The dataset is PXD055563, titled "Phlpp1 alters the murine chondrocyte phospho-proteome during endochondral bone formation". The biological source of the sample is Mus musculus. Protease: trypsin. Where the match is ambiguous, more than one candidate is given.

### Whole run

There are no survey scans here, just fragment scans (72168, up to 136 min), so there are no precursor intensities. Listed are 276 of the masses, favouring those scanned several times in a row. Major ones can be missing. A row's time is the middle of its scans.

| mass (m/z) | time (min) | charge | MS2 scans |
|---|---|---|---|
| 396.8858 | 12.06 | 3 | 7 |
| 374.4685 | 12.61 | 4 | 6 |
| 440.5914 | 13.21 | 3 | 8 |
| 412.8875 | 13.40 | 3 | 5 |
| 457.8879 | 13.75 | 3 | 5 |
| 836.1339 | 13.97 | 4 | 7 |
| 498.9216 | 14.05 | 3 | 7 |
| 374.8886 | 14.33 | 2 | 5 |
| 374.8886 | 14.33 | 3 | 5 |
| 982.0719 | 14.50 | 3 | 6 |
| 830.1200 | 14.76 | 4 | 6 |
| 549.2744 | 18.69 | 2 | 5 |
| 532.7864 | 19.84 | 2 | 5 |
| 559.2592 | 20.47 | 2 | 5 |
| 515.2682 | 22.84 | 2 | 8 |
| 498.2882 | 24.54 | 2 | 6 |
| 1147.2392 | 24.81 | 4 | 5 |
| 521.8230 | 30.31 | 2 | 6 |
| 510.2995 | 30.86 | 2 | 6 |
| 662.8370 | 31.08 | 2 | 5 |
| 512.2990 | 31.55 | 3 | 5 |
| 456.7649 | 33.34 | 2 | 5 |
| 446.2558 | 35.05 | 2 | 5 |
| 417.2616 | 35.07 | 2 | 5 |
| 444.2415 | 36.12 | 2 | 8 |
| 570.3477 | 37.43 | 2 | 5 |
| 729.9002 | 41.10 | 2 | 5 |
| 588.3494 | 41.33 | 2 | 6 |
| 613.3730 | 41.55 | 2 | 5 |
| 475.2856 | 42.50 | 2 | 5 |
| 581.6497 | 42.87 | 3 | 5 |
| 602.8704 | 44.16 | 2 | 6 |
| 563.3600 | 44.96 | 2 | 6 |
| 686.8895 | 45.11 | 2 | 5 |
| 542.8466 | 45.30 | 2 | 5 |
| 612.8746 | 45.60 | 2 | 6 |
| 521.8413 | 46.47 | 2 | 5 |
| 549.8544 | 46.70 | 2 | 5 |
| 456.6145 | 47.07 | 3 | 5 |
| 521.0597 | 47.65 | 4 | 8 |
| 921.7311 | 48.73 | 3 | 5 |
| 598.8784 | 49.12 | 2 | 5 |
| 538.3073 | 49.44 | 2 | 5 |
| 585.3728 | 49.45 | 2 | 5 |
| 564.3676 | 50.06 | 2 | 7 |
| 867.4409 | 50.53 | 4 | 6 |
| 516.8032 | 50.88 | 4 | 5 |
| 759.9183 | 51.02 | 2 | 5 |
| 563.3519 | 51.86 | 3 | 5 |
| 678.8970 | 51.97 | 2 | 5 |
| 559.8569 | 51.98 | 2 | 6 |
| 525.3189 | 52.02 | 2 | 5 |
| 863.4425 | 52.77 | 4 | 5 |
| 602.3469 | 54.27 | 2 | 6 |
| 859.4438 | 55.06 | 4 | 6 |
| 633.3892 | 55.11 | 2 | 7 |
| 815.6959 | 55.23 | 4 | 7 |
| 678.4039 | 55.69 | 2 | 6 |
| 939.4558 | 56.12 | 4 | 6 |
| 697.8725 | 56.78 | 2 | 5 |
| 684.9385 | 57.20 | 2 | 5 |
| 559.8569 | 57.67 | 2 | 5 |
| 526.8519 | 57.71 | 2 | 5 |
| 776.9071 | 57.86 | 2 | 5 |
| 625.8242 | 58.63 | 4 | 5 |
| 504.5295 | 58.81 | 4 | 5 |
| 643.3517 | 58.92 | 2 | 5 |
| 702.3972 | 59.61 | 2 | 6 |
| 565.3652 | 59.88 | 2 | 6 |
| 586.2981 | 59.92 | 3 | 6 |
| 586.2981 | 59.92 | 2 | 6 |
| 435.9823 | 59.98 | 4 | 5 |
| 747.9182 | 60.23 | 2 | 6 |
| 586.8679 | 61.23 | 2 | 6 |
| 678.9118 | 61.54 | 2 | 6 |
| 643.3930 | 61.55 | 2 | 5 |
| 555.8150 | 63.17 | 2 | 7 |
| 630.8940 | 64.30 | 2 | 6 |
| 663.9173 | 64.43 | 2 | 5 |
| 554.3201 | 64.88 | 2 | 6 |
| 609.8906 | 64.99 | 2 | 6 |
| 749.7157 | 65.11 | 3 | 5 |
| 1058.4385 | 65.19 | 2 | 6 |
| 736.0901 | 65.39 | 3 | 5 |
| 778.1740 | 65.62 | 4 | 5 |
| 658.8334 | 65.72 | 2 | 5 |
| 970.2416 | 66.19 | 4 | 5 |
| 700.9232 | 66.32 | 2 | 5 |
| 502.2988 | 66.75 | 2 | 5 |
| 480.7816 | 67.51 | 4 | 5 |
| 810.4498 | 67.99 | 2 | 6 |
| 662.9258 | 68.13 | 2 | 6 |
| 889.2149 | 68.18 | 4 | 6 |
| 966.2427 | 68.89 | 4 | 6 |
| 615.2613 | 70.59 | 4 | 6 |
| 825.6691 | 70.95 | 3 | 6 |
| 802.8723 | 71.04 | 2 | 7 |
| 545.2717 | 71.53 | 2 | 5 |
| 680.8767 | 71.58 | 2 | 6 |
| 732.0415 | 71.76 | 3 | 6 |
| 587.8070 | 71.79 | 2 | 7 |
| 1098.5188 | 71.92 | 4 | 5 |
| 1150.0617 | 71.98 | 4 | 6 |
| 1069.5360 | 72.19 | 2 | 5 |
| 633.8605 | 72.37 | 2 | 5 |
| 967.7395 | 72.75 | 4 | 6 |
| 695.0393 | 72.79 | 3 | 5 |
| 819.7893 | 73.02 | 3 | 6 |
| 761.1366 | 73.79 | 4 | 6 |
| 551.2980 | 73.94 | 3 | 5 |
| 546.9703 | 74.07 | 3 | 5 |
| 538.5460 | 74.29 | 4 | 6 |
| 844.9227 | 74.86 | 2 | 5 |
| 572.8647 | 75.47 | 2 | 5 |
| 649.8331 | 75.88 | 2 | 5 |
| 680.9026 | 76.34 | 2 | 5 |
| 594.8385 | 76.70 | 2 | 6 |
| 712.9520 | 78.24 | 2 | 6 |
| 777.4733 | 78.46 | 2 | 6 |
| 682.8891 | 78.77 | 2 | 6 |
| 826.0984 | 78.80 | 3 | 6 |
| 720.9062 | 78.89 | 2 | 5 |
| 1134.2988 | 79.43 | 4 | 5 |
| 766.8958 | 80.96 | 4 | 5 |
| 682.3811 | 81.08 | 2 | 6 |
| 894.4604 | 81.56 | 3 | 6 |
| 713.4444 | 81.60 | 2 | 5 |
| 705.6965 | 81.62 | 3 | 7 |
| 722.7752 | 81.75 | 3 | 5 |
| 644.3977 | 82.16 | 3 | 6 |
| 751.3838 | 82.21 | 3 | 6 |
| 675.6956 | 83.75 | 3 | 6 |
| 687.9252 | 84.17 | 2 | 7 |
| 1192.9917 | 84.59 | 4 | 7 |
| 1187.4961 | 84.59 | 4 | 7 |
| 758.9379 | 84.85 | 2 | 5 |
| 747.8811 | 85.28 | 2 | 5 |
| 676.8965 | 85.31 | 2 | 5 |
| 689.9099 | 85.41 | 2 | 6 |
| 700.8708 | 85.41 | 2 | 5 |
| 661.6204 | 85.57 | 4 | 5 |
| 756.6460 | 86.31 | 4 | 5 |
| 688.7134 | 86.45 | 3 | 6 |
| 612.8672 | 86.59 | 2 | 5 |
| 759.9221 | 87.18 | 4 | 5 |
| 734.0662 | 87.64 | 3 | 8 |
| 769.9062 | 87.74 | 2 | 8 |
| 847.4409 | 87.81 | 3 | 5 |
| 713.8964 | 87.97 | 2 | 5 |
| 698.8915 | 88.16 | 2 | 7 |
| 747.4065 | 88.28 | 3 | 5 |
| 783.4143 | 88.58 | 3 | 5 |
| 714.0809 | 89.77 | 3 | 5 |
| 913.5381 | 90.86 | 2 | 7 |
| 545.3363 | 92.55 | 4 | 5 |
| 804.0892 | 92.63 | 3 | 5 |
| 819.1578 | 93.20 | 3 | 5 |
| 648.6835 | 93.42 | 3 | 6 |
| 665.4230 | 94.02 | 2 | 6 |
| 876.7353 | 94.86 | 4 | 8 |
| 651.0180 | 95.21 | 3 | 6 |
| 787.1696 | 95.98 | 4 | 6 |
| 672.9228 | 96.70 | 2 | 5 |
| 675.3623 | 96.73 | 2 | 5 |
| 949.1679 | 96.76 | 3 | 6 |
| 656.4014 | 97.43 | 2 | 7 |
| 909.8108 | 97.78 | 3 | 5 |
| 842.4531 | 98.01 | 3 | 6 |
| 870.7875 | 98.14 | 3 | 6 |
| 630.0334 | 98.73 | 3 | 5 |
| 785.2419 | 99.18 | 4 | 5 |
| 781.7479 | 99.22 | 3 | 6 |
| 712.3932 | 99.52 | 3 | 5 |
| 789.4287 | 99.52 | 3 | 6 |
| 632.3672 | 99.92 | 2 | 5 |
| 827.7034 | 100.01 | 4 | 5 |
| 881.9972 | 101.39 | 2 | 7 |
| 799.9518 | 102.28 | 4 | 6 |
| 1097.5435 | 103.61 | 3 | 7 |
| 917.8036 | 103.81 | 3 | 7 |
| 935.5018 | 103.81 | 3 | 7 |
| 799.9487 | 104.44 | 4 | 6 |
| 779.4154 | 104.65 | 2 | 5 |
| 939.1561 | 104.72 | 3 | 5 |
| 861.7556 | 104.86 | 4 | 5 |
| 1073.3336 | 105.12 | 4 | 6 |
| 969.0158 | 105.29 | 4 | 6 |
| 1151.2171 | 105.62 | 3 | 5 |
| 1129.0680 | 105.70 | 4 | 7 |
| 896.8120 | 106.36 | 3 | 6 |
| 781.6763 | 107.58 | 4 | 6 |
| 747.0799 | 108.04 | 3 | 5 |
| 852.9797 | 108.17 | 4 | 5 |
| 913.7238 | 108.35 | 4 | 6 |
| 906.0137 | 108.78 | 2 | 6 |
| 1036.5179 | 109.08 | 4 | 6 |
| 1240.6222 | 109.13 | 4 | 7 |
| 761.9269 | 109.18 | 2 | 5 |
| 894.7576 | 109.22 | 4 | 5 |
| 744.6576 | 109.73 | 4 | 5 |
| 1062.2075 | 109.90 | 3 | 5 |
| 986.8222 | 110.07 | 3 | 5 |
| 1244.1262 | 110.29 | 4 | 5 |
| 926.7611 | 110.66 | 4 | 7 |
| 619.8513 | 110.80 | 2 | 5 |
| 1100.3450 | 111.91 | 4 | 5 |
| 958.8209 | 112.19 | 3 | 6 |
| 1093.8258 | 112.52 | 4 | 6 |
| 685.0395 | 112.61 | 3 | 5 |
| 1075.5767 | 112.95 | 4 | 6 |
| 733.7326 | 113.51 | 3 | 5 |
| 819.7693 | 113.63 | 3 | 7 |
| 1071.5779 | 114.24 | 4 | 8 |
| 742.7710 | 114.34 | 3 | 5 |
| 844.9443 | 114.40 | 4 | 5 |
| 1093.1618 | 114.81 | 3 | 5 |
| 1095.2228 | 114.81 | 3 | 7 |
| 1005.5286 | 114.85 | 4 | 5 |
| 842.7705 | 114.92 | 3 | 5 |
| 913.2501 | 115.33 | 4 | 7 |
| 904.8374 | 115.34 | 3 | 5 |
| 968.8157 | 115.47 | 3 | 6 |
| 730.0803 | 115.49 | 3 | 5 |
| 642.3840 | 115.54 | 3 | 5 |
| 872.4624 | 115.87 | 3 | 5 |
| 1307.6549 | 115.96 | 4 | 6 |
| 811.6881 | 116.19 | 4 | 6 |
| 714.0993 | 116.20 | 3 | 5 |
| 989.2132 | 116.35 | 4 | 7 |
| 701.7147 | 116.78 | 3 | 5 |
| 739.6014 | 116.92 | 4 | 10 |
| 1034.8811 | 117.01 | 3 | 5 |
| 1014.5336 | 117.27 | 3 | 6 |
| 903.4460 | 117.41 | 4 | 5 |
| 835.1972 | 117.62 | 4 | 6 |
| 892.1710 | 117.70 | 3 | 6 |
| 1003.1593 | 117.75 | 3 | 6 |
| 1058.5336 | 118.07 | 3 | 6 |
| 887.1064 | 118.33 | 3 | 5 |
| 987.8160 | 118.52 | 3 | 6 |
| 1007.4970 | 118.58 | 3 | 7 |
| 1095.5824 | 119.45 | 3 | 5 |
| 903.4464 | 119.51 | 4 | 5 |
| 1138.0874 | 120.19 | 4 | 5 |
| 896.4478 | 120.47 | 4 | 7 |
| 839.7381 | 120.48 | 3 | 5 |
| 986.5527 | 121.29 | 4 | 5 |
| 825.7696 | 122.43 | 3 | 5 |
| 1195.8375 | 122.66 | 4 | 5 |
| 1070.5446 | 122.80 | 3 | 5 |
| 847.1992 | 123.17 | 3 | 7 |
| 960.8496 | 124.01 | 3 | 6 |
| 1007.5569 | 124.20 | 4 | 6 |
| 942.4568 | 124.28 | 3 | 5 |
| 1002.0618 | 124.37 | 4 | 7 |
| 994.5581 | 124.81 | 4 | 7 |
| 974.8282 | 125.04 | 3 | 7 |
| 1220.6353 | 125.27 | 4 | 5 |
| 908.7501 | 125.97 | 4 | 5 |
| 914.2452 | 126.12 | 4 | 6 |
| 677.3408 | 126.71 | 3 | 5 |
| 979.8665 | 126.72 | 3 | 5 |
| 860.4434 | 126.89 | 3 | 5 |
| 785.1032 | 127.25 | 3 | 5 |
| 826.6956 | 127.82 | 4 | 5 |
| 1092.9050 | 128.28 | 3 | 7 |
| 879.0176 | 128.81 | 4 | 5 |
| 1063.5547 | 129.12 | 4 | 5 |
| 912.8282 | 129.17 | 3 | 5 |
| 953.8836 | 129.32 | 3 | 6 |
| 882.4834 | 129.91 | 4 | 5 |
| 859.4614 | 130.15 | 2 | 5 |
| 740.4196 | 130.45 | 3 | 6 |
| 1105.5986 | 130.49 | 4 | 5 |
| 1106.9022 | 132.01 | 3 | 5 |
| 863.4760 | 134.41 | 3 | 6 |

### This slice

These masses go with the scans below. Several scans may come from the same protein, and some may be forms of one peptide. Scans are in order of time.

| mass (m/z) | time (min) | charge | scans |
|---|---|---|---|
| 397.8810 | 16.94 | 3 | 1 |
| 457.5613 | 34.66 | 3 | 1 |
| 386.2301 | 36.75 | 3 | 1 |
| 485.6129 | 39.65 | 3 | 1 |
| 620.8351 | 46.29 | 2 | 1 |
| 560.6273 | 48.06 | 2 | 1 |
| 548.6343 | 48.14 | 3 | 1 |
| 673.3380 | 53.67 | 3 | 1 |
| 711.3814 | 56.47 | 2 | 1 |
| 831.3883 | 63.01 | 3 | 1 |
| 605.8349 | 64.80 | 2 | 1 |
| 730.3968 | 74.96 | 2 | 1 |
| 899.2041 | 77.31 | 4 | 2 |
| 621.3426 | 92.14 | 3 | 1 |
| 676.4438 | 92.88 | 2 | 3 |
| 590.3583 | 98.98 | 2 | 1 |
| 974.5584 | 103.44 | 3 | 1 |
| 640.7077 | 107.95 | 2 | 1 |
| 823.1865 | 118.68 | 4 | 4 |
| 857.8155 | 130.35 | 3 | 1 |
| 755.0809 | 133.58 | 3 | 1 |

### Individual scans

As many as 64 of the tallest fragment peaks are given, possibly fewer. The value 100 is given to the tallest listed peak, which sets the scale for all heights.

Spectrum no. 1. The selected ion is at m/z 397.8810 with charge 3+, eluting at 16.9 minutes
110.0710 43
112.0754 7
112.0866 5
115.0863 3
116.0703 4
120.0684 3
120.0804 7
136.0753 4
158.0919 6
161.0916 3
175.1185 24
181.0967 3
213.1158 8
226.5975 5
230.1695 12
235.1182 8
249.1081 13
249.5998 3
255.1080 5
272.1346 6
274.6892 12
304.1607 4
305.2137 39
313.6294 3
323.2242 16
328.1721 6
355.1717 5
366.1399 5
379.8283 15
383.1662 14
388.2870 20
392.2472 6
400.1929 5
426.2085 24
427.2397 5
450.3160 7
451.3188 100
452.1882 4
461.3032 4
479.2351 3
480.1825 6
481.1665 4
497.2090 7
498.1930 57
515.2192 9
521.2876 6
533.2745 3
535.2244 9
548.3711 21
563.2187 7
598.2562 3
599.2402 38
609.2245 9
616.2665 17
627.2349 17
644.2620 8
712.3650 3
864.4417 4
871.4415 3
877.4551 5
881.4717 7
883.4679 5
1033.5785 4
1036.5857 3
Possible peptides:
1) QDRDEPK(+304.21) [highly likely, 90%]
Source protein: Solute carrier family 4 (anion exchanger), member 1, adaptor protein (Slc4a1ap, E9PX68)
Peaks accounted for:
| m/z | ion |
|---|---|
| 112.0866 | imm R-NH3 |
| 249.1081 | b4-H2O++ |
| 249.5998 | b4-NH3++ |
| 274.6892 | y2++ |
| 305.2137 | cleaved tag |
| 313.6294 | b5-H2O++ |
| 383.1662 | b3-NH3 |
| 400.1929 | b3 |
| 451.3188 | y1 |
| 497.2090 | b4-H2O |
| 498.1930 | b4-NH3 |
| 515.2192 | b4 |
| 548.3711 | y2 |
| 616.2665 | a5 |
| 627.2349 | b5-NH3 |
| 644.2620 | b5 |

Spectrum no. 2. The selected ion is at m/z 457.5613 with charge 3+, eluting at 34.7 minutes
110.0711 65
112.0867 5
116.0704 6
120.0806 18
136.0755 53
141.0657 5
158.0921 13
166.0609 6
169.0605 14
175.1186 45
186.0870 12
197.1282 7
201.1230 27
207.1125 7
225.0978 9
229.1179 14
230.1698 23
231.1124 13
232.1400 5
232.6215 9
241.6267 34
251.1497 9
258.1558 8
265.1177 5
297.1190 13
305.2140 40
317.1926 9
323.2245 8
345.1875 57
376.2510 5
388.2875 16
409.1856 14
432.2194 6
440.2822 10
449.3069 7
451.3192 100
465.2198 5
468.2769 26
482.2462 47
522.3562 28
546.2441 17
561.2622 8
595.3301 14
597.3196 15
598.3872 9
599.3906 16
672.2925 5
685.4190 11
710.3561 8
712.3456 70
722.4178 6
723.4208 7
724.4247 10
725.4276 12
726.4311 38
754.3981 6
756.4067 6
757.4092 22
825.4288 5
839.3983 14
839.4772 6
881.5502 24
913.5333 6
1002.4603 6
Possible peptides:
1) (+304.21)-YEDIHSM(+15.99)R [almost certain, 99%]
Source protein: TBC1 domain family member 8B (Tbc1d8b, A3KGB4)
Peaks accounted for:
| m/z | ion |
|---|---|
| 110.0711 | imm H |
| 112.0867 | imm R-NH3 |
| 136.0755 | imm Y |
| 158.0921 | y1-NH3 |
| 175.1186 | y1 |
| 258.1558 | y2-CH4SO |
| 305.2140 | cleaved tag |
| 345.1875 | y3-CH4SO |
| 409.1856 | y3 |
| 440.2822 | a1 |
| 468.2769 | b1 |
| 482.2462 | y4-CH4SO |
| 546.2441 | y4 |
| 595.3301 | y5-CH4SO |
| 597.3196 | b2 |
| 710.3561 | y6-CH4SO |
| 712.3456 | b3 |
| 825.4288 | b4 |
| 839.3983 | y7-CH4SO |

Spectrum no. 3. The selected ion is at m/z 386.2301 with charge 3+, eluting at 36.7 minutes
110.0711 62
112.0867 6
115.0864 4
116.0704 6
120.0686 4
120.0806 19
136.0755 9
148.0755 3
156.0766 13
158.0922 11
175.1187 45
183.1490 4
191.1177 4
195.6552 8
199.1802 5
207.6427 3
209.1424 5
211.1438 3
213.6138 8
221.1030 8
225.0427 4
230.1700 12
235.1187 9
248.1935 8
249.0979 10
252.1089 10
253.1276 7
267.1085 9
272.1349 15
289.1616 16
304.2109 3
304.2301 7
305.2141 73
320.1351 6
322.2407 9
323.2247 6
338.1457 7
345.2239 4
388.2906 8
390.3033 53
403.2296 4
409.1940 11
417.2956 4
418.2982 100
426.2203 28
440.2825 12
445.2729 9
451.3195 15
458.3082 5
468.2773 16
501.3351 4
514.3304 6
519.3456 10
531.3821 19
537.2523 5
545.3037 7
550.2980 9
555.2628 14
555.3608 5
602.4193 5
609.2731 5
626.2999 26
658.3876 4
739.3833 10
Possible peptides:
1) (+304.21)-IIAEHNR [almost certain, 99%]
Source protein: Nesprin-1 (Syne1, Q6ZWR6)
Peaks accounted for:
| m/z | ion |
|---|---|
| 110.0711 | imm H |
| 112.0867 | imm R-NH3 |
| 158.0922 | y1-NH3 |
| 175.1187 | y1 |
| 213.6138 | y3++ |
| 249.0979 | internal EH-H2O |
| 252.1089 | internal HN |
| 267.1085 | internal EH |
| 272.1349 | y2-NH3 |
| 289.1616 | y2 |
| 305.2141 | cleaved tag |
| 320.1351 | internal AEH-H2O |
| 338.1457 | internal AEH |
| 390.3033 | a1 |
| 409.1940 | y3-NH3 |
| 418.2982 | b1 |
| 426.2203 | y3 |
| 531.3821 | b2 |
| 537.2523 | y4-H2O |
| 555.2628 | y4 |
| 602.4193 | b3 |
| 609.2731 | y5-NH3 |
| 626.2999 | y5 |
| 739.3833 | y6 |

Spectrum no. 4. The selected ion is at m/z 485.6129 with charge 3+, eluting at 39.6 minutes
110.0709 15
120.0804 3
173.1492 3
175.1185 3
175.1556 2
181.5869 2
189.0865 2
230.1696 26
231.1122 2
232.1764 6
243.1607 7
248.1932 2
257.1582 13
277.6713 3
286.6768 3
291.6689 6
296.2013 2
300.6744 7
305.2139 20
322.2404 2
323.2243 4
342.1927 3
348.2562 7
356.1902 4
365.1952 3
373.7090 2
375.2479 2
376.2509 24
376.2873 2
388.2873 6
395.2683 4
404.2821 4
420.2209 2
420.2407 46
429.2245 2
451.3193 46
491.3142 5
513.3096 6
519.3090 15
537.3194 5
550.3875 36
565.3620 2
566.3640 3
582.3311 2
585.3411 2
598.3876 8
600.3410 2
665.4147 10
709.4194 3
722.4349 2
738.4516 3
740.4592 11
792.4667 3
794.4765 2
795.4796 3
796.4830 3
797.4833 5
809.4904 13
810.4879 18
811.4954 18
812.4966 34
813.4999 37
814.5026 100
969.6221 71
Possible peptides:
1) (+304.21)-AHSEQFK(+304.21) [almost certain, 99%]
Source protein: TBC1 domain family member 8B (Tbc1d8b, A3KGB4)
Peaks accounted for:
| m/z | ion |
|---|---|
| 110.0709 | imm H |
| 120.0804 | imm F |
| 257.1582 | b2++ |
| 291.6689 | b3-H2O++ |
| 300.6744 | b3++ |
| 305.2139 | cleaved tag |
| 348.2562 | a1 |
| 356.1902 | b4-H2O++ |
| 365.1952 | b4++ |
| 376.2509 | b1 |
| 420.2209 | b5-H2O++ |
| 429.2245 | b5++ |
| 451.3193 | y1 |
| 513.3096 | b2 |
| 582.3311 | b3-H2O |
| 598.3876 | y2 |
| 600.3410 | b3 |
| 709.4194 | y3-NH3 |

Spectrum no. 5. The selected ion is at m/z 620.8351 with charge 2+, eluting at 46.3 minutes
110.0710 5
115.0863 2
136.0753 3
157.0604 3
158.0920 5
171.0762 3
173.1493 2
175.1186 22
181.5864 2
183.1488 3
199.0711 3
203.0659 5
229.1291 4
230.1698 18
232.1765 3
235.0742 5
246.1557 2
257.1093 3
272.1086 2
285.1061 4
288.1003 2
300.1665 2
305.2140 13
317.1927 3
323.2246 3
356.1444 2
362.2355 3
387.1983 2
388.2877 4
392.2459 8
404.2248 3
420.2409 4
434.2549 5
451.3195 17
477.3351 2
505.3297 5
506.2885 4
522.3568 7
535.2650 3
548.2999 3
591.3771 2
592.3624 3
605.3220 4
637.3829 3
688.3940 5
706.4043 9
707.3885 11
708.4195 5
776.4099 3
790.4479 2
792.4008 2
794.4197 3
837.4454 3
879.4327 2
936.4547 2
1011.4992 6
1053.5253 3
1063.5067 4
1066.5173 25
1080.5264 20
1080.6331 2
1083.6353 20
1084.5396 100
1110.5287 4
Possible peptides:
1) (+304.21)-GSGLSMSAAR [almost certain, 99%]
Source protein: Nuclear receptor corepressor 2 (Ncor2, Q9WU42)
Peaks accounted for:
| m/z | ion |
|---|---|
| 158.0920 | y1-NH3 |
| 175.1186 | y1 |
| 229.1291 | y2-NH3 |
| 246.1557 | y2 |
| 300.1665 | y3-NH3 |
| 305.2140 | cleaved tag |
| 317.1927 | y3 |
| 362.2355 | b1 |
| 387.1983 | y4-NH3 |
| 404.2248 | y4 |
| 506.2885 | b3 |
| 535.2650 | y5 |
| 688.3940 | b5-H2O |
| 706.4043 | b5 |
| 792.4008 | y8 |
| 837.4454 | b6 |
| 879.4327 | y9 |

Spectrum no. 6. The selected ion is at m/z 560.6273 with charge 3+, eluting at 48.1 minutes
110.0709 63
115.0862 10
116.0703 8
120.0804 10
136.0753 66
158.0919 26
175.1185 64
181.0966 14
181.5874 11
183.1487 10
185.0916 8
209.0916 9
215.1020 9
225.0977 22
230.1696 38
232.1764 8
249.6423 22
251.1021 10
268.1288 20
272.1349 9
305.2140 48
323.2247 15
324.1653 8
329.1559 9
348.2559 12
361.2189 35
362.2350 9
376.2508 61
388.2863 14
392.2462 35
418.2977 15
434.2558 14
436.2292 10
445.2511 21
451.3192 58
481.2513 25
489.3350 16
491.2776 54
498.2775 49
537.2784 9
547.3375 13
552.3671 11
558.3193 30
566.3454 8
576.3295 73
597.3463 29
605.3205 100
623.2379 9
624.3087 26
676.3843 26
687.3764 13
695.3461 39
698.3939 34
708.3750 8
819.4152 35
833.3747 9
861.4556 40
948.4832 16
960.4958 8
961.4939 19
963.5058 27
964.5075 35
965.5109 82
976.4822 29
Possible peptides:
1) (+304.21)-AN(+0.98)NVDYTVHSVR [almost certain, 98%]
Source protein: Tripeptidyl-peptidase 2 (Tpp2, Q64514)
Peaks accounted for:
| m/z | ion |
|---|---|
| 110.0709 | imm H |
| 136.0753 | imm Y |
| 158.0919 | y1-NH3 |
| 175.1185 | y1 |
| 215.1020 | internal VD |
| 225.0977 | internal HS |
| 249.6423 | y4++ |
| 305.2140 | cleaved tag |
| 324.1653 | internal VHS |
| 348.2559 | a1 |
| 361.2189 | y3 |
| 376.2508 | b1 |
| 481.2513 | y4-NH3 |
| 491.2776 | b2 |
| 498.2775 | y4 |
| 597.3463 | y5 |
| 605.3205 | b3 |
| 698.3939 | y6 |
| 819.4152 | b5 |
| 861.4556 | y7 |
| 976.4822 | y8 |

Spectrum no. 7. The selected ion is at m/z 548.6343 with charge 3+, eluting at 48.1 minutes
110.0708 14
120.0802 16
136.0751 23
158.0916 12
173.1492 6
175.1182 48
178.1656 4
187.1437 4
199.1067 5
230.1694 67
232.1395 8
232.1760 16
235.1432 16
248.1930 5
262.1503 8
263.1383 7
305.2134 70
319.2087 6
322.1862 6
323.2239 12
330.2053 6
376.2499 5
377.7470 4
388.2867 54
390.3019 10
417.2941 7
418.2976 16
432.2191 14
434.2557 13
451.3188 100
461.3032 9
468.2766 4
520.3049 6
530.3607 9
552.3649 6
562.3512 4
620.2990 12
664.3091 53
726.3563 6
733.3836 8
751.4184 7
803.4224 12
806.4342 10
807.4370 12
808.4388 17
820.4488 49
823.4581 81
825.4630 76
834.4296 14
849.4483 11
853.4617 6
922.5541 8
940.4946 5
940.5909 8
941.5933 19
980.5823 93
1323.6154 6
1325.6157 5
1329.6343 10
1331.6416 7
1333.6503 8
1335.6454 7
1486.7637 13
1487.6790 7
Possible peptides:
1) (+304.21)-EDDPEK(+304.21)FR [highly likely, 95%]
Source protein: TBC1 domain family member 8B (Tbc1d8b, A3KGB4)
Peaks accounted for:
| m/z | ion |
|---|---|
| 120.0802 | imm F |
| 158.0916 | y1-NH3 |
| 175.1182 | y1 |
| 305.2134 | cleaved tag |
| 322.1862 | y2 |
| 377.7470 | y3++ |
| 434.2557 | b1 |
| 664.3091 | b3 |
| 980.5823 | y5 |

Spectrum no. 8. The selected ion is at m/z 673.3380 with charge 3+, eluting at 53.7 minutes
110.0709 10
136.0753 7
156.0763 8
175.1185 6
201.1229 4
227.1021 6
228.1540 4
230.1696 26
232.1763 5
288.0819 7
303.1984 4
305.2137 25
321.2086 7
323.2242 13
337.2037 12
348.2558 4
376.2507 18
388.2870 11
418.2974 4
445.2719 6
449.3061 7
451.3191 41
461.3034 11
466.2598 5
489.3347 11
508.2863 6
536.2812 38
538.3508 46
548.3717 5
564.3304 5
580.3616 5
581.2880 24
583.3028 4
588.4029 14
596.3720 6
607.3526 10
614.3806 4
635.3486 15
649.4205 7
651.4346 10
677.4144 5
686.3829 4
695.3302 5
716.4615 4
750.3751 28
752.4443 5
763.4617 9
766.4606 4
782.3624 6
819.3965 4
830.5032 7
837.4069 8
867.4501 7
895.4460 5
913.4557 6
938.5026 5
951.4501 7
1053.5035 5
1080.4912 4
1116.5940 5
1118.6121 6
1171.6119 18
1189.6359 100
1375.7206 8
Possible peptides:
1) (+304.21)-AC(+57.02)VDSNEN(+0.98)GDLSK(+304.21) [highly likely, 90%]
Source protein: Tripeptidyl-peptidase 2 (Tpp2, Q64514)
Peaks accounted for:
| m/z | ion |
|---|---|
| 288.0819 | internal N(+0.98)GD |
| 305.2137 | cleaved tag |
| 348.2558 | a1 |
| 376.2507 | b1 |
| 451.3191 | y1 |
| 508.2863 | a2 |
| 536.2812 | b2 |
| 538.3508 | y2 |
| 607.3526 | a3 |
| 635.3486 | b3 |
| 651.4346 | y3 |
| 750.3751 | b4 |
| 766.4606 | y4 |
| 819.3965 | b5-H2O |
| 837.4069 | b5 |
| 938.5026 | y6 |
| 951.4501 | b6 |
| 1080.4912 | b7 |

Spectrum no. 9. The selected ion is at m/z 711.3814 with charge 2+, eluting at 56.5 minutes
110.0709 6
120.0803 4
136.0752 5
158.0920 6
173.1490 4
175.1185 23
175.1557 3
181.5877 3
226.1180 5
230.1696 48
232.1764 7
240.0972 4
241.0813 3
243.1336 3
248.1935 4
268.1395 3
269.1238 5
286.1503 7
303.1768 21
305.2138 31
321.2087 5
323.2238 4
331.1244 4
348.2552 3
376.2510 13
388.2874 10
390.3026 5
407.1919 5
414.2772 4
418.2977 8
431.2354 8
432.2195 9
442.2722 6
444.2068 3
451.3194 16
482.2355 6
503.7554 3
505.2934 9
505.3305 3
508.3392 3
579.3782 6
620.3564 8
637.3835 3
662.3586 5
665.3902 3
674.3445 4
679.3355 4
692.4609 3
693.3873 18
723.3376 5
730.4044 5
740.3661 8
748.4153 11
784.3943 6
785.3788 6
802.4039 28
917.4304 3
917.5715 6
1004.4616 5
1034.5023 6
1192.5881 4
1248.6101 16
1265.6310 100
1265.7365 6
Possible peptides:
1) (+304.21)-LSDQLEEQR [almost certain, 99%]
Source protein: Nesprin-1 (Syne1, Q6ZWR6)
Peaks accounted for:
| m/z | ion |
|---|---|
| 158.0920 | y1-NH3 |
| 175.1185 | y1 |
| 286.1503 | y2-NH3 |
| 303.1768 | y2 |
| 305.2138 | cleaved tag |
| 331.1244 | internal SDQ |
| 390.3026 | a1 |
| 418.2977 | b1 |
| 432.2195 | y3 |
| 444.2068 | internal SDQL |
| 505.3305 | b2 |
| 620.3564 | b3 |
| 674.3445 | y5 |
| 730.4044 | b4-H2O |
| 748.4153 | b4 |
| 784.3943 | y6-H2O |
| 785.3788 | y6-NH3 |
| 802.4039 | y6 |
| 917.4304 | y7 |
| 1004.4616 | y8 |

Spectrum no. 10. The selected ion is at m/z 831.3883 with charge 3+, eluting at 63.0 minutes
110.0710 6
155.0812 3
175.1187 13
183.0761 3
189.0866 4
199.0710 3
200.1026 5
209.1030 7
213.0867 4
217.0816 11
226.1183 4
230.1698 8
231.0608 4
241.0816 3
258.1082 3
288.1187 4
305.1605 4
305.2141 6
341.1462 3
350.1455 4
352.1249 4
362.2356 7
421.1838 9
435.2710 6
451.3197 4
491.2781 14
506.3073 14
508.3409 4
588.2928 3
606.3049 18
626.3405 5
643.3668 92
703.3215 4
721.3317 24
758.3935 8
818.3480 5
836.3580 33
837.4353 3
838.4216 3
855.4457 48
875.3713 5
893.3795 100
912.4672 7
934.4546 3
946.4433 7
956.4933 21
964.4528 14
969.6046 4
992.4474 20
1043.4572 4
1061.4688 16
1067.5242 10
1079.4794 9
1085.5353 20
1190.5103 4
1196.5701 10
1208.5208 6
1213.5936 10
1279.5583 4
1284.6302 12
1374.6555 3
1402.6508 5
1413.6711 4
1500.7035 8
Possible peptides:
1) (+304.21)-GEDDDGVSEAQETPDHAIFR [almost certain, 99%]
Source protein: Adipocyte enhancer-binding protein 1 (Aebp1, Q640N1)
Peaks accounted for:
| m/z | ion |
|---|---|
| 110.0710 | imm H |
| 175.1187 | y1 |
| 189.0866 | internal SE-CO |
| 199.0710 | internal SE-H2O |
| 200.1026 | internal AQ |
| 209.1030 | internal HA |
| 213.0867 | internal PD |
| 217.0816 | internal SE |
| 231.0608 | internal DD |
| 258.1082 | internal QE |
| 288.1187 | internal SEA |
| 305.1605 | y2-NH3 |
| 305.2141 | cleaved tag |
| 350.1455 | internal PDH |
| 362.2356 | b1 |
| 421.1838 | internal PDHA |
| 435.2710 | y3 |
| 491.2781 | b2 |
| 506.3073 | y4 |
| 588.2928 | b3-H2O |
| 606.3049 | b3 |
| 626.3405 | y5-NH3 |
| 643.3668 | y5 |
| 703.3215 | b4-H2O |
| 721.3317 | b4 |
| 758.3935 | y6 |
| 818.3480 | b5-H2O |
| 836.3580 | b5 |
| 837.4353 | y7-H2O |
| 838.4216 | y7-NH3 |
| 855.4457 | y7 |
| 875.3713 | b6-H2O |
| 893.3795 | b6 |
| 956.4933 | y8 |
| 964.4528 | a7 |
| 992.4474 | b7 |
| 1061.4688 | b8-H2O |
| 1067.5242 | y9-H2O |
| 1079.4794 | b8 |
| 1085.5353 | y9 |
| 1190.5103 | b9-H2O |
| 1196.5701 | y10-NH3 |
| 1208.5208 | b9 |
| 1213.5936 | y10 |
| 1279.5583 | b10 |
| 1284.6302 | y11 |
| 1413.6711 | y12 |
| 1500.7035 | y13 |

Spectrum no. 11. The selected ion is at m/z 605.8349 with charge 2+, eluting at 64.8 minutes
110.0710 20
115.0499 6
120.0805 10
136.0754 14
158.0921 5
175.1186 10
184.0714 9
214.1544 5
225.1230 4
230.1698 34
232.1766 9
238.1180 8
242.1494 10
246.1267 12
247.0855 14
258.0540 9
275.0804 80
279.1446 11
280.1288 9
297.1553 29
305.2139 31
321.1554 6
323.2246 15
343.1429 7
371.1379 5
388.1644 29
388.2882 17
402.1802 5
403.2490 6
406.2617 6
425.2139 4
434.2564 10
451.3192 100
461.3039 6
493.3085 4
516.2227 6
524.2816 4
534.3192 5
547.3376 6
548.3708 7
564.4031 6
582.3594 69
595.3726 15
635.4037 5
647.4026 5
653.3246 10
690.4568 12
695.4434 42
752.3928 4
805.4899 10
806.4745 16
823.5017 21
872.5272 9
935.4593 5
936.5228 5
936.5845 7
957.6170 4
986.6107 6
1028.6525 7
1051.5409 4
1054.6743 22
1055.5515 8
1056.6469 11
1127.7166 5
Possible peptides:
1) NC(+57.02)IQLMK(+304.21) [almost certain, 99%]
Source protein: Tripeptidyl-peptidase 2 (Tpp2, Q64514)
Peaks accounted for:
| m/z | ion |
|---|---|
| 214.1544 | internal IQ-CO |
| 242.1494 | internal IQ |
| 247.0855 | a2 |
| 258.0540 | b2-NH3 |
| 275.0804 | b2 |
| 305.2139 | cleaved tag |
| 371.1379 | b3-NH3 |
| 388.1644 | b3 |
| 402.1802 | internal C(+57.02)IQ |
| 451.3192 | y1 |
| 516.2227 | b4 |
| 582.3594 | y2 |
| 695.4434 | y3 |
| 805.4899 | y4-H2O |
| 806.4745 | y4-NH3 |
| 823.5017 | y4 |
| 936.5845 | y5 |

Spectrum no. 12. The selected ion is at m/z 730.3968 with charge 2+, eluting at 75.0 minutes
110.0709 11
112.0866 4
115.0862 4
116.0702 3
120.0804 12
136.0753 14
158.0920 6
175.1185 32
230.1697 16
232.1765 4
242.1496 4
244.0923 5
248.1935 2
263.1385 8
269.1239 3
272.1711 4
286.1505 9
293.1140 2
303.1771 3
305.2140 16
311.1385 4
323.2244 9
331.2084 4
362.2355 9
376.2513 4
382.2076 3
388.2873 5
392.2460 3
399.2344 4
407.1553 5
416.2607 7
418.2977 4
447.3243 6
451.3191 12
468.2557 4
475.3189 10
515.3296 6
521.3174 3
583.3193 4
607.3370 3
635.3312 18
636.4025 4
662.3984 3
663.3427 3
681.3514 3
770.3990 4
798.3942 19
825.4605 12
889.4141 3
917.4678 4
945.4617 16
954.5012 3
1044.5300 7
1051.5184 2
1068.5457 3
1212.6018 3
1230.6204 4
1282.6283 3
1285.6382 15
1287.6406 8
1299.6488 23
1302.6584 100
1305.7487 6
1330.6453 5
Possible peptides:
1) (+304.21)-SNEYFVLQR [almost certain, 99%]
Source protein: TBC1 domain family member 8B (Tbc1d8b, A3KGB4)
Peaks accounted for:
| m/z | ion |
|---|---|
| 112.0866 | imm R-NH3 |
| 120.0804 | imm F |
| 136.0753 | imm Y |
| 158.0920 | y1-NH3 |
| 175.1185 | y1 |
| 286.1505 | y2-NH3 |
| 303.1771 | y2 |
| 305.2140 | cleaved tag |
| 392.2460 | b1 |
| 399.2344 | y3-NH3 |
| 407.1553 | internal NEY |
| 416.2607 | y3 |
| 515.3296 | y4 |
| 607.3370 | a3 |
| 635.3312 | b3 |
| 662.3984 | y5 |
| 770.3990 | a4 |
| 798.3942 | b4 |
| 825.4605 | y6 |
| 917.4678 | a5 |
| 945.4617 | b5 |
| 954.5012 | y7 |
| 1044.5300 | b6 |
| 1051.5184 | y8-NH3 |
| 1068.5457 | y8 |

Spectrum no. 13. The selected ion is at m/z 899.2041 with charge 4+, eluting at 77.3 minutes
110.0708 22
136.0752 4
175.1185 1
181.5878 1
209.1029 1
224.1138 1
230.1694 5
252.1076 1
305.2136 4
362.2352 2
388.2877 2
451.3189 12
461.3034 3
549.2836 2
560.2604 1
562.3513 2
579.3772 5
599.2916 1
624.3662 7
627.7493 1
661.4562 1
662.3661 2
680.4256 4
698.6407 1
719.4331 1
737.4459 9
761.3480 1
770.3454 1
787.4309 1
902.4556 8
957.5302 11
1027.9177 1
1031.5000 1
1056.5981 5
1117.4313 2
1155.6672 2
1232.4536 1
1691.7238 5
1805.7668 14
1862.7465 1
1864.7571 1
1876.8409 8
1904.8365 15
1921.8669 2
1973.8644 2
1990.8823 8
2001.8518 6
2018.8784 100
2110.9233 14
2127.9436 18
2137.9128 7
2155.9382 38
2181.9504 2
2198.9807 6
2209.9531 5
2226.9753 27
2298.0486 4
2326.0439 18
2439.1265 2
Possible peptides:
1) (+304.21)-GVYYDENC(+57.02)DRDNVNHAVLVVGYGTQK(+304.21) [almost certain, 99%]
Source protein: Cathepsin K (Ctsk, P55097)
Peaks accounted for:
| m/z | ion |
|---|---|
| 110.0708 | imm H |
| 136.0752 | imm Y |
| 209.1029 | internal HA |
| 224.1138 | internal NH-CO |
| 252.1076 | internal NH |
| 305.2136 | cleaved tag |
| 362.2352 | b1 |
| 451.3189 | y1 |
| 461.3034 | b2 |
| 562.3513 | y2-NH3 |
| 579.3772 | y2 |
| 624.3662 | b3 |
| 680.4256 | y3 |
| 719.4331 | y4-H2O |
| 737.4459 | y4 |
| 787.4309 | b4 |
| 902.4556 | b5 |
| 957.5302 | y6 |
| 1031.5000 | b6 |
| 1056.5981 | y7 |
| 1155.6672 | y8 |
| 1691.7238 | b11 |
| 1805.7668 | b12 |
| 1876.8409 | a13 |
| 1904.8365 | b13 |
| 1990.8823 | a14 |
| 2001.8518 | b14-NH3 |
| 2018.8784 | b14 |
| 2127.9436 | a15 |
| 2137.9128 | b15-H2O |
| 2155.9382 | b15 |
| 2198.9807 | a16 |
| 2209.9531 | b16-NH3 |
| 2226.9753 | b16 |
| 2298.0486 | a17 |
| 2326.0439 | b17 |
| 2439.1265 | b18 |

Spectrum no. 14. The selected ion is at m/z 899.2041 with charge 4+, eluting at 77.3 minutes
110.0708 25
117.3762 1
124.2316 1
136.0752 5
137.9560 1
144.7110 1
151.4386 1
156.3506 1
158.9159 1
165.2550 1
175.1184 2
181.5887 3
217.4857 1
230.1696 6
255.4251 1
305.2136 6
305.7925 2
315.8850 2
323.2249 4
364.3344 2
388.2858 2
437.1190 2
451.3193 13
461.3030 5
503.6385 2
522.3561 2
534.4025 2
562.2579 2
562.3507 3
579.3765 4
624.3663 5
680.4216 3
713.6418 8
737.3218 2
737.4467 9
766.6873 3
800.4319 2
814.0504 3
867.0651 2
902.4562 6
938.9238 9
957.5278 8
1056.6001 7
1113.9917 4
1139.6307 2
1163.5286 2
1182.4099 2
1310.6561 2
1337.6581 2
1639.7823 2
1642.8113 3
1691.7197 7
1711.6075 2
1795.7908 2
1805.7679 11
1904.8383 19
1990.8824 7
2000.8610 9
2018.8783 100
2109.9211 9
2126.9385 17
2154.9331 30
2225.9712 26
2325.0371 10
The same precursor as scan 13 and at about the same time. The peaks in common include scan 13's b13, b14, y1, y2, y3, y4, y6 and y7.
Possible peptides:
1) (+304.21)-GVYYDENC(+57.02)DRDNVNHAVLVVGYGTQK(+304.21) [almost certain, 99%]
Source protein: Cathepsin K (Ctsk, P55097)
Peaks accounted for:
| m/z | ion |
|---|---|
| 110.0708 | imm H |
| 136.0752 | imm Y |
| 305.2136 | cleaved tag |
| 451.3193 | y1 |
| 461.3030 | b2 |
| 562.3507 | y2-NH3 |
| 579.3765 | y2 |
| 624.3663 | b3 |
| 680.4216 | y3 |
| 737.4467 | y4 |
| 902.4562 | b5 |
| 957.5278 | y6 |
| 1056.6001 | y7 |
| 1113.9917 | b16++ |
| 1163.5286 | b17++ |
| 1337.6581 | y21-H2O++ |
| 1691.7197 | b11 |
| 1805.7679 | b12 |
| 1904.8383 | b13 |
| 1990.8824 | a14 |
| 2000.8610 | b14-H2O |
| 2018.8783 | b14 |

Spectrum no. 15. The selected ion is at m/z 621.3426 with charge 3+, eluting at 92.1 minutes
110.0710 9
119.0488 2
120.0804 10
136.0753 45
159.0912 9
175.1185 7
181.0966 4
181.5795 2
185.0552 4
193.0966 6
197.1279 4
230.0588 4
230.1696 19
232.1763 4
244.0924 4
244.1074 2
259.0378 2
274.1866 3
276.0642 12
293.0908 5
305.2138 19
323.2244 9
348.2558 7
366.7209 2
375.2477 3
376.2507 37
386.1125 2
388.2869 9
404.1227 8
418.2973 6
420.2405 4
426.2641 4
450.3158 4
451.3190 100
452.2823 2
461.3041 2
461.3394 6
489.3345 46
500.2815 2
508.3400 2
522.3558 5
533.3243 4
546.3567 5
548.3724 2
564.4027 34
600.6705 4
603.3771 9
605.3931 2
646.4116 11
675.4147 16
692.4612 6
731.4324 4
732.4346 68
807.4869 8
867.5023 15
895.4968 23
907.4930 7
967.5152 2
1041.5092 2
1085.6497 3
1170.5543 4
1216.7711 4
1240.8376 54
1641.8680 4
Possible peptides:
1) (+304.21)-AIWGYC(+57.02)DQLK(+304.21) [almost certain, 99%]
Source protein: Importin-9 (Ipo9, Q91YE6)
Peaks accounted for:
| m/z | ion |
|---|---|
| 136.0753 | imm Y |
| 159.0912 | imm W |
| 244.0924 | internal DQ |
| 244.1074 | internal WG |
| 276.0642 | internal C(+57.02)D |
| 305.2138 | cleaved tag |
| 348.2558 | a1 |
| 376.2507 | b1 |
| 404.1227 | internal C(+57.02)DQ |
| 451.3190 | y1 |
| 461.3394 | a2 |
| 489.3345 | b2 |
| 564.4027 | y2 |
| 675.4147 | b3 |
| 692.4612 | y3 |
| 732.4346 | b4 |
| 807.4869 | y4 |
| 867.5023 | a5 |
| 895.4968 | b5 |
| 967.5152 | y5 |
| 1170.5543 | b7 |

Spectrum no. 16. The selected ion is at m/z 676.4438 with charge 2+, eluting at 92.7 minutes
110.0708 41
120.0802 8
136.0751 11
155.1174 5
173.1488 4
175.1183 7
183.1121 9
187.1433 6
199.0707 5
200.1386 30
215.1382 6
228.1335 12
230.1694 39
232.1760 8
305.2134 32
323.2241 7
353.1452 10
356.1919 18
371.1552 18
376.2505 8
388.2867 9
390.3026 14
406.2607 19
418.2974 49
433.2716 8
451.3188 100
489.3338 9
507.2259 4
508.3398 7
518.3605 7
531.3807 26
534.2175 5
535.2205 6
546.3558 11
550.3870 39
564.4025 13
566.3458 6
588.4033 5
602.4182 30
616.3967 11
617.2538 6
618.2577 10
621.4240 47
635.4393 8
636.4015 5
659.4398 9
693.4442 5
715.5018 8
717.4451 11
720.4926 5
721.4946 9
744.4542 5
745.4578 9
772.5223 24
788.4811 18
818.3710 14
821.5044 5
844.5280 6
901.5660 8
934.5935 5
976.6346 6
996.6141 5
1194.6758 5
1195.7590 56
Possible peptides:
1) (+304.21)-LIADALK(+304.21) [highly likely, 95%]
Source protein: rRNA methyltransferase 3, mitochondrial (Mrm3, Q5ND52)
Peaks accounted for:
| m/z | ion |
|---|---|
| 305.2134 | cleaved tag |
| 390.3026 | a1 |
| 418.2974 | b1 |
| 451.3188 | y1 |
| 531.3807 | b2 |
| 564.4025 | y2 |
| 602.4182 | b3 |
| 635.4393 | y3 |
| 717.4451 | b4 |
| 788.4811 | b5 |
| 821.5044 | y5 |
| 901.5660 | b6 |
| 934.5935 | y6 |

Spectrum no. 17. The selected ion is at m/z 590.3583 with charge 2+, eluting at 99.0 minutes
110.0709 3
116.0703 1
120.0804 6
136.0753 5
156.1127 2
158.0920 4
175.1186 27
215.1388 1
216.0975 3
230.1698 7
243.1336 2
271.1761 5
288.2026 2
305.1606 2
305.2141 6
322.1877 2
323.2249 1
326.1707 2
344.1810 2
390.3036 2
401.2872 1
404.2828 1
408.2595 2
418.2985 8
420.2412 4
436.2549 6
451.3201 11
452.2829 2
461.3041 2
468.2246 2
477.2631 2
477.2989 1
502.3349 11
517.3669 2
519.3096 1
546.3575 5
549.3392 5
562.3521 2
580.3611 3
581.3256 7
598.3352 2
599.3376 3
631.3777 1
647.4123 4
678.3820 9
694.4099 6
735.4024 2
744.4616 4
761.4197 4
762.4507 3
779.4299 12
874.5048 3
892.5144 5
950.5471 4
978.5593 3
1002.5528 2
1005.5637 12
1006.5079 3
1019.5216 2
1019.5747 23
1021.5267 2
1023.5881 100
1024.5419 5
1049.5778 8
Possible peptides:
1) (+304.21)-MLETILR [almost certain, 99%]
Source protein: CCR4-NOT transcription complex subunit 3 (Cnot3, Q8K0V4)
Peaks accounted for:
| m/z | ion |
|---|---|
| 158.0920 | y1-NH3 |
| 175.1186 | y1 |
| 271.1761 | y2-NH3 |
| 288.2026 | y2 |
| 305.2141 | cleaved tag |
| 326.1707 | internal LET-H2O |
| 344.1810 | internal LET |
| 401.2872 | y3 |
| 408.2595 | a1 |
| 436.2549 | b1 |
| 502.3349 | y4 |
| 549.3392 | b2 |
| 631.3777 | y5 |
| 678.3820 | b3 |
| 744.4616 | y6 |
| 761.4197 | b4-H2O |
| 779.4299 | b4 |
| 874.5048 | b5-H2O |
| 892.5144 | b5 |

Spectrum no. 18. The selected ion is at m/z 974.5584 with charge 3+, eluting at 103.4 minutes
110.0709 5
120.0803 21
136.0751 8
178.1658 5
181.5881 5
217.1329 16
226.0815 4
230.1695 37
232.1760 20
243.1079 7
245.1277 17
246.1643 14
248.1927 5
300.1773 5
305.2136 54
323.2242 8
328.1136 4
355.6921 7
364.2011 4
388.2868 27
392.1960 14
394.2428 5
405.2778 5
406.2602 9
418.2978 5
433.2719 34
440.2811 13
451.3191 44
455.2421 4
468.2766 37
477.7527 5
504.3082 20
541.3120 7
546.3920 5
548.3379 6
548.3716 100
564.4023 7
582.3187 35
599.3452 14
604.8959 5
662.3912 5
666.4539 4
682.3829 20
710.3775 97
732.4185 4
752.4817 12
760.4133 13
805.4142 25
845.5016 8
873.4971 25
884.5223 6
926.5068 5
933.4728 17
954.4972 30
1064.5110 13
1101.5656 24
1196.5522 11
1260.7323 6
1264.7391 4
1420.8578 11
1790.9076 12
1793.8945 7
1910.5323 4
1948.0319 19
Possible peptides:
1) (+304.21)-YNQPFFVTSLPDDK(+304.21)IPK(+304.21) [almost certain, 99%]
Source protein: Tripeptidyl-peptidase 2 (Tpp2, Q64514)
Peaks accounted for:
| m/z | ion |
|---|---|
| 120.0803 | imm F |
| 136.0751 | imm Y |
| 217.1329 | internal PF-CO |
| 243.1079 | internal NQ |
| 245.1277 | internal PF |
| 305.2136 | cleaved tag |
| 328.1136 | internal PDD |
| 392.1960 | internal PFF |
| 440.2811 | a1 |
| 451.3191 | y1 |
| 468.2766 | b1 |
| 546.3920 | internal K(+304.21)I |
| 548.3379 | internal DK(+304.21) |
| 548.3716 | y2 |
| 582.3187 | b2 |
| 604.8959 | y5++ |
| 682.3829 | a3 |
| 710.3775 | b3 |
| 760.4133 | internal PDDK(+304.21) |
| 873.4971 | internal PDDK(+304.21)I |
| 926.5068 | a5 |
| 954.4972 | b5 |
| 1101.5656 | b6 |
| 1420.8578 | y7 |

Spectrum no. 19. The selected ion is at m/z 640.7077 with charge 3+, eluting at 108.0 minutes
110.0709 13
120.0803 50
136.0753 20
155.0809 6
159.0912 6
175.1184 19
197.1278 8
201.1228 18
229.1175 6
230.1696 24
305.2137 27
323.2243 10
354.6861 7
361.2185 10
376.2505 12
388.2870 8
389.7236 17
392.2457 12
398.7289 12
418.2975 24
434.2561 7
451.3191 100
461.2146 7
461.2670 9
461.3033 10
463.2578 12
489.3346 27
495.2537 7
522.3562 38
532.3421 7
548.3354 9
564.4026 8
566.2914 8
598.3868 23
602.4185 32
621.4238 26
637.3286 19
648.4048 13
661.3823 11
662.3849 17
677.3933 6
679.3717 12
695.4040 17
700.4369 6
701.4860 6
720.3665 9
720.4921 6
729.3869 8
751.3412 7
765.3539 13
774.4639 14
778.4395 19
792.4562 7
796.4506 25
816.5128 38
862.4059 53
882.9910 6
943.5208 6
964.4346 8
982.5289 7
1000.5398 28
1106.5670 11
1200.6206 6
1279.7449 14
Possible peptides:
1) (+304.21)-GVSFTFGAEVVAK(+304.21) [almost certain, 99%]
Source protein: Serine/threonine-protein phosphatase PP1-alpha catalytic subunit (Ppp1ca, P62137) (or a close relative)
Peaks accounted for:
| m/z | ion |
|---|---|
| 120.0803 | imm F |
| 305.2137 | cleaved tag |
| 451.3191 | y1 |
| 461.3033 | b2 |
| 522.3562 | y2 |
| 548.3354 | b3 |
| 621.4238 | y3 |
| 677.3933 | b4-H2O |
| 695.4040 | b4 |
| 720.4921 | y4 |
| 778.4395 | b5-H2O |
| 796.4506 | b5 |
| 943.5208 | b6 |
| 982.5289 | b7-H2O |
| 1000.5398 | b7 |
| 1200.6206 | b9 |

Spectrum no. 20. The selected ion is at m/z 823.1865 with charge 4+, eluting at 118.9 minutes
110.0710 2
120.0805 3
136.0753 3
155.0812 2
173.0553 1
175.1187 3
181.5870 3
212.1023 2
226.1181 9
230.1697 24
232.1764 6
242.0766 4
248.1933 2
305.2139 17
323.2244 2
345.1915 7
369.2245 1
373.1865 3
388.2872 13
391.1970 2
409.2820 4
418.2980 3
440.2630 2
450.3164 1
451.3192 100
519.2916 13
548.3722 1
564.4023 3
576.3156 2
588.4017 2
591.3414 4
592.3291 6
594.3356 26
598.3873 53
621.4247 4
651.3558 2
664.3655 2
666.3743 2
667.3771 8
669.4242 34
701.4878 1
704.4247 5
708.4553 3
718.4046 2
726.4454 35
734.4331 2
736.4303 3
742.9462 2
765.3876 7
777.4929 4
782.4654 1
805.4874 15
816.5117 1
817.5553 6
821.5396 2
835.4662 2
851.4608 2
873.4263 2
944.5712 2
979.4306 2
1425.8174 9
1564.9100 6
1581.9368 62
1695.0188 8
Possible peptides:
1) (+304.21)-GTQLM(+15.99)NGTSMSSPNAC(+57.02)GGIALVLSGLK(+304.21) selected as M+1 [about even, 60%]
2) (+304.21)-GTQLMNGTSM(+15.99)SSPNAC(+57.02)GGIALVLSGLK(+304.21) selected as M+1 [less likely, 25%]
3) (+304.21)-GTQLMNGTSMSSP(+15.99)NAC(+57.02)GGIALVLSGLK(+304.21) selected as M+1 [less likely, 5%]
Source protein: Tripeptidyl-peptidase 2 (Tpp2, Q64514)
Peaks accounted for, assuming the first:
| m/z | ion |
|---|---|
| 305.2139 | cleaved tag |
| 451.3192 | y1 |
| 564.4023 | y2 |
| 591.3414 | b3 |
| 621.4247 | y3 |
| 704.4247 | b4 |
| 708.4553 | y4 |
| 821.5396 | y5 |
| 851.4608 | b5 |

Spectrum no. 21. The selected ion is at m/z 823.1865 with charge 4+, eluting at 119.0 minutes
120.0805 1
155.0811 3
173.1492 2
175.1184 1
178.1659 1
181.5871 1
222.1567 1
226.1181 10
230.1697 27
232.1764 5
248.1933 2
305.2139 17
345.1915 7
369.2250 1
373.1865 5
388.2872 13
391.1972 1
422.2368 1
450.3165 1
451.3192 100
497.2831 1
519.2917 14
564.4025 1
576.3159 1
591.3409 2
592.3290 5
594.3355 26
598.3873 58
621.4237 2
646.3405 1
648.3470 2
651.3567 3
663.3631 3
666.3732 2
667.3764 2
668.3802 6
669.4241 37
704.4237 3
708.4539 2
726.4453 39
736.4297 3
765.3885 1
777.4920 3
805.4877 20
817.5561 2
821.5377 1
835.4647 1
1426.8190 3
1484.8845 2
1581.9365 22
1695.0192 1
Possible peptides:
1) (+304.21)-GTQLMNGTSM(+15.99)SSPNAC(+57.02)GGIALVLSGLK(+304.21) selected as M+1 [more likely than not, 65%]
2) (+304.21)-GTQLMNGTSMSSP(+15.99)NAC(+57.02)GGIALVLSGLK(+304.21) selected as M+1 [less likely, 15%]
3) (+304.21)-GTQLM(+15.99)NGTSMSSPNAC(+57.02)GGIALVLSGLK(+304.21) selected as M+1 [less likely, 10%]
4) none of these [less likely, 10%]
Source protein: Tripeptidyl-peptidase 2 (Tpp2, Q64514)
Peaks accounted for, assuming the first:
| m/z | ion |
|---|---|
| 305.2139 | cleaved tag |
| 373.1865 | internal QLM |
| 451.3192 | y1 |
| 564.4025 | y2 |
| 591.3409 | b3 |
| 621.4237 | y3 |
| 704.4237 | b4 |
| 708.4539 | y4 |
| 821.5377 | y5 |
| 835.4647 | b5 |

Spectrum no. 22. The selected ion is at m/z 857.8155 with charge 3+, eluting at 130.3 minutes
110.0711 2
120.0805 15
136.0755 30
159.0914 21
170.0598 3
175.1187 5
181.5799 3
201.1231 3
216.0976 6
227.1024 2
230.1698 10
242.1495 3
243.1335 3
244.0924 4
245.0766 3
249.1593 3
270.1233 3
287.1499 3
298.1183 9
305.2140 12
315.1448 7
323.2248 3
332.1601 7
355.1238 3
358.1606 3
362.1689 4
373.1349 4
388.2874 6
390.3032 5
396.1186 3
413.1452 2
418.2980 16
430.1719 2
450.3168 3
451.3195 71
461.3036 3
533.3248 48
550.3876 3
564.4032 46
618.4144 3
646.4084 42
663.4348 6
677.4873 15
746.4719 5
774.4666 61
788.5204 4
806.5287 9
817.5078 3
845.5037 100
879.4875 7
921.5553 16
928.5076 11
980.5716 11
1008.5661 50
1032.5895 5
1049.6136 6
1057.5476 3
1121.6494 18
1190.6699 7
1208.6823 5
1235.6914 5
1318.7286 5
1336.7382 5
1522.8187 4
Possible peptides:
1) (+304.21)-IDIQAYLSQWQDELLK(+304.21) [almost certain, 99%]
Source protein: TBC1 domain family member 8B (Tbc1d8b, A3KGB4)
Peaks accounted for:
| m/z | ion |
|---|---|
| 136.0755 | imm Y |
| 159.0914 | imm W |
| 201.1231 | internal LS |
| 216.0976 | internal SQ |
| 242.1495 | internal IQ |
| 243.1335 | internal EL |
| 244.0924 | internal QD |
| 245.0766 | internal DE |
| 287.1499 | internal QW-CO |
| 305.2140 | cleaved tag |
| 315.1448 | internal QW |
| 355.1238 | internal QDE-H2O |
| 358.1606 | internal DEL |
| 373.1349 | internal QDE |
| 390.3032 | a1 |
| 418.2980 | b1 |
| 430.1719 | internal WQD |
| 451.3195 | y1 |
| 533.3248 | b2 |
| 564.4032 | y2 |
| 618.4144 | a3 |
| 646.4084 | b3 |
| 677.4873 | y3 |
| 746.4719 | a4 |
| 774.4666 | b4 |
| 788.5204 | y4-H2O |
| 806.5287 | y4 |
| 817.5078 | a5 |
| 845.5037 | b5 |
| 921.5553 | y5 |
| 980.5716 | a6 |
| 1008.5661 | b6 |
| 1032.5895 | y6-NH3 |
| 1049.6136 | y6 |
| 1121.6494 | b7 |
| 1190.6699 | b8-H2O |
| 1208.6823 | b8 |
| 1235.6914 | y7 |
| 1318.7286 | b9-H2O |
| 1336.7382 | b9 |
| 1522.8187 | b10 |

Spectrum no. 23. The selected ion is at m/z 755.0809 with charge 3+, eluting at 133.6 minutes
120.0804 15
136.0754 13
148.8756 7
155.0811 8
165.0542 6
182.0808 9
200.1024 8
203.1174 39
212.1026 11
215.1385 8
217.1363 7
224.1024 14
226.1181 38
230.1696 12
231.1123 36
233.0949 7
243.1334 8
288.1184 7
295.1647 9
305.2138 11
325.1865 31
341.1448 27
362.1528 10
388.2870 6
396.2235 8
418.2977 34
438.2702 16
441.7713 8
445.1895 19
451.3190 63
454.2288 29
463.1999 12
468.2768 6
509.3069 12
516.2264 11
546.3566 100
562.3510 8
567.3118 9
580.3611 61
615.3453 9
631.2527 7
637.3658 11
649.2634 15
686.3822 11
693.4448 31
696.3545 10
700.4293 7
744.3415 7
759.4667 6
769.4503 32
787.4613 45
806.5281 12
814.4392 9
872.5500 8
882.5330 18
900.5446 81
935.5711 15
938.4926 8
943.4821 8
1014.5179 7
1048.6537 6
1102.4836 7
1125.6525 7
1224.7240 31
Possible peptides:
1) (+304.21)-LQPGSLPQVLAQATEMLY [almost certain, 99%]
Source protein: Nuclear cap-binding protein subunit 1 (Ncbp1, Q3UYV9)
Peaks accounted for:
| m/z | ion |
|---|---|
| 136.0754 | imm Y |
| 182.0808 | y1 |
| 295.1647 | y2 |
| 305.2138 | cleaved tag |
| 325.1865 | internal PQV |
| 418.2977 | b1 |
| 438.2702 | internal LPQV |
| 509.3069 | internal PQVLA |
| 546.3566 | b2 |
| 637.3658 | internal PQVLAQ |
| 700.4293 | b4 |
| 759.4667 | a5 |
| 769.4503 | b5-H2O |
| 787.4613 | b5 |
| 872.5500 | a6 |
| 882.5330 | b6-H2O |
| 900.5446 | b6 |
| 1125.6525 | b8 |
| 1224.7240 | b9 |

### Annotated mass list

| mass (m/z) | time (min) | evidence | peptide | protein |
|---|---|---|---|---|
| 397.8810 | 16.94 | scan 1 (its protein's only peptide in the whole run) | QDRDEPK(+304.21) | Slc4a1ap (rests on one peptide) |
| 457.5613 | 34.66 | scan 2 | (+304.21)-YEDIHSM(+15.99)R | Tbc1d8b |
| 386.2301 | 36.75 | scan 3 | (+304.21)-IIAEHNR | Syne1 |
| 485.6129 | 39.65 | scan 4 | (+304.21)-AHSEQFK(+304.21) | Tbc1d8b |
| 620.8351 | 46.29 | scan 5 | (+304.21)-GSGLSMSAAR | Ncor2 |
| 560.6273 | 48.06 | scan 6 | (+304.21)-AN(+0.98)NVDYTVHSVR | Tpp2 |
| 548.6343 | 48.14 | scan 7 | (+304.21)-EDDPEK(+304.21)FR | Tbc1d8b |
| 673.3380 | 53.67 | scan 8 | (+304.21)-AC(+57.02)VDSNEN(+0.98)GDLSK(+304.21) | Tpp2 |
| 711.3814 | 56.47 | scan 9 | (+304.21)-LSDQLEEQR | Syne1 |
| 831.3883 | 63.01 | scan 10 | (+304.21)-GEDDDGVSEAQETPDHAIFR | Aebp1 |
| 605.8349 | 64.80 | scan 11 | NC(+57.02)IQLMK(+304.21) | Tpp2 |
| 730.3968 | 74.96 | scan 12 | (+304.21)-SNEYFVLQR | Tbc1d8b |
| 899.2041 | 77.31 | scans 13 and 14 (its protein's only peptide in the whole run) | (+304.21)-GVYYDENC(+57.02)DRDNVNHAVLVVGYGTQK(+304.21) | Ctsk (rests on one peptide) |
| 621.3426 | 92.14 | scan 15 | (+304.21)-AIWGYC(+57.02)DQLK(+304.21) | Ipo9 |
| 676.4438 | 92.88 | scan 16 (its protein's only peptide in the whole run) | (+304.21)-LIADALK(+304.21) | Mrm3 (rests on one peptide) |
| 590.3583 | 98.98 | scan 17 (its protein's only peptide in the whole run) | (+304.21)-MLETILR | Cnot3 (rests on one peptide) |
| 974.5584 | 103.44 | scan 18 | (+304.21)-YNQPFFVTSLPDDK(+304.21)IPK(+304.21) | Tpp2 |
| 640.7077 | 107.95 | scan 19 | (+304.21)-GVSFTFGAEVVAK(+304.21) | Ppp1ca (or a close relative) |
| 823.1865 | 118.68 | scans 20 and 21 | (+304.21)-GTQLMNGTSM(+15.99)SSPNAC(+57.02)GGIALVLSGLK(+304.21) selected as M+1 (site uncertain) | Tpp2 |
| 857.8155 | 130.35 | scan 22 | (+304.21)-IDIQAYLSQWQDELLK(+304.21) | Tbc1d8b |
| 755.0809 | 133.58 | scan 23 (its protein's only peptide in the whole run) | (+304.21)-LQPGSLPQVLAQATEMLY | Ncbp1 (rests on one peptide) |

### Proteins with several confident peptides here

- Scans 2, 4, 7, 12 and 22: 5 peptides of TBC1 domain family member 8B (Tbc1d8b, A3KGB4). These scans cover residues 22-30, 134-141, 282-288, 757-764 and 960-975 of its 1114 residues.
- Scans 3 and 9: 2 peptides of Nesprin-1 (Syne1, Q6ZWR6). These scans cover residues 3276-3282 and 6081-6089 of its 8799 residues.
- Scans 6, 8, 11, 18, 20 and 21: 5 peptides of Tripeptidyl-peptidase 2 (Tpp2, Q64514). These scans cover residues 208-220, 441-479, 945-961 and 1230-1236 of its 1262 residues.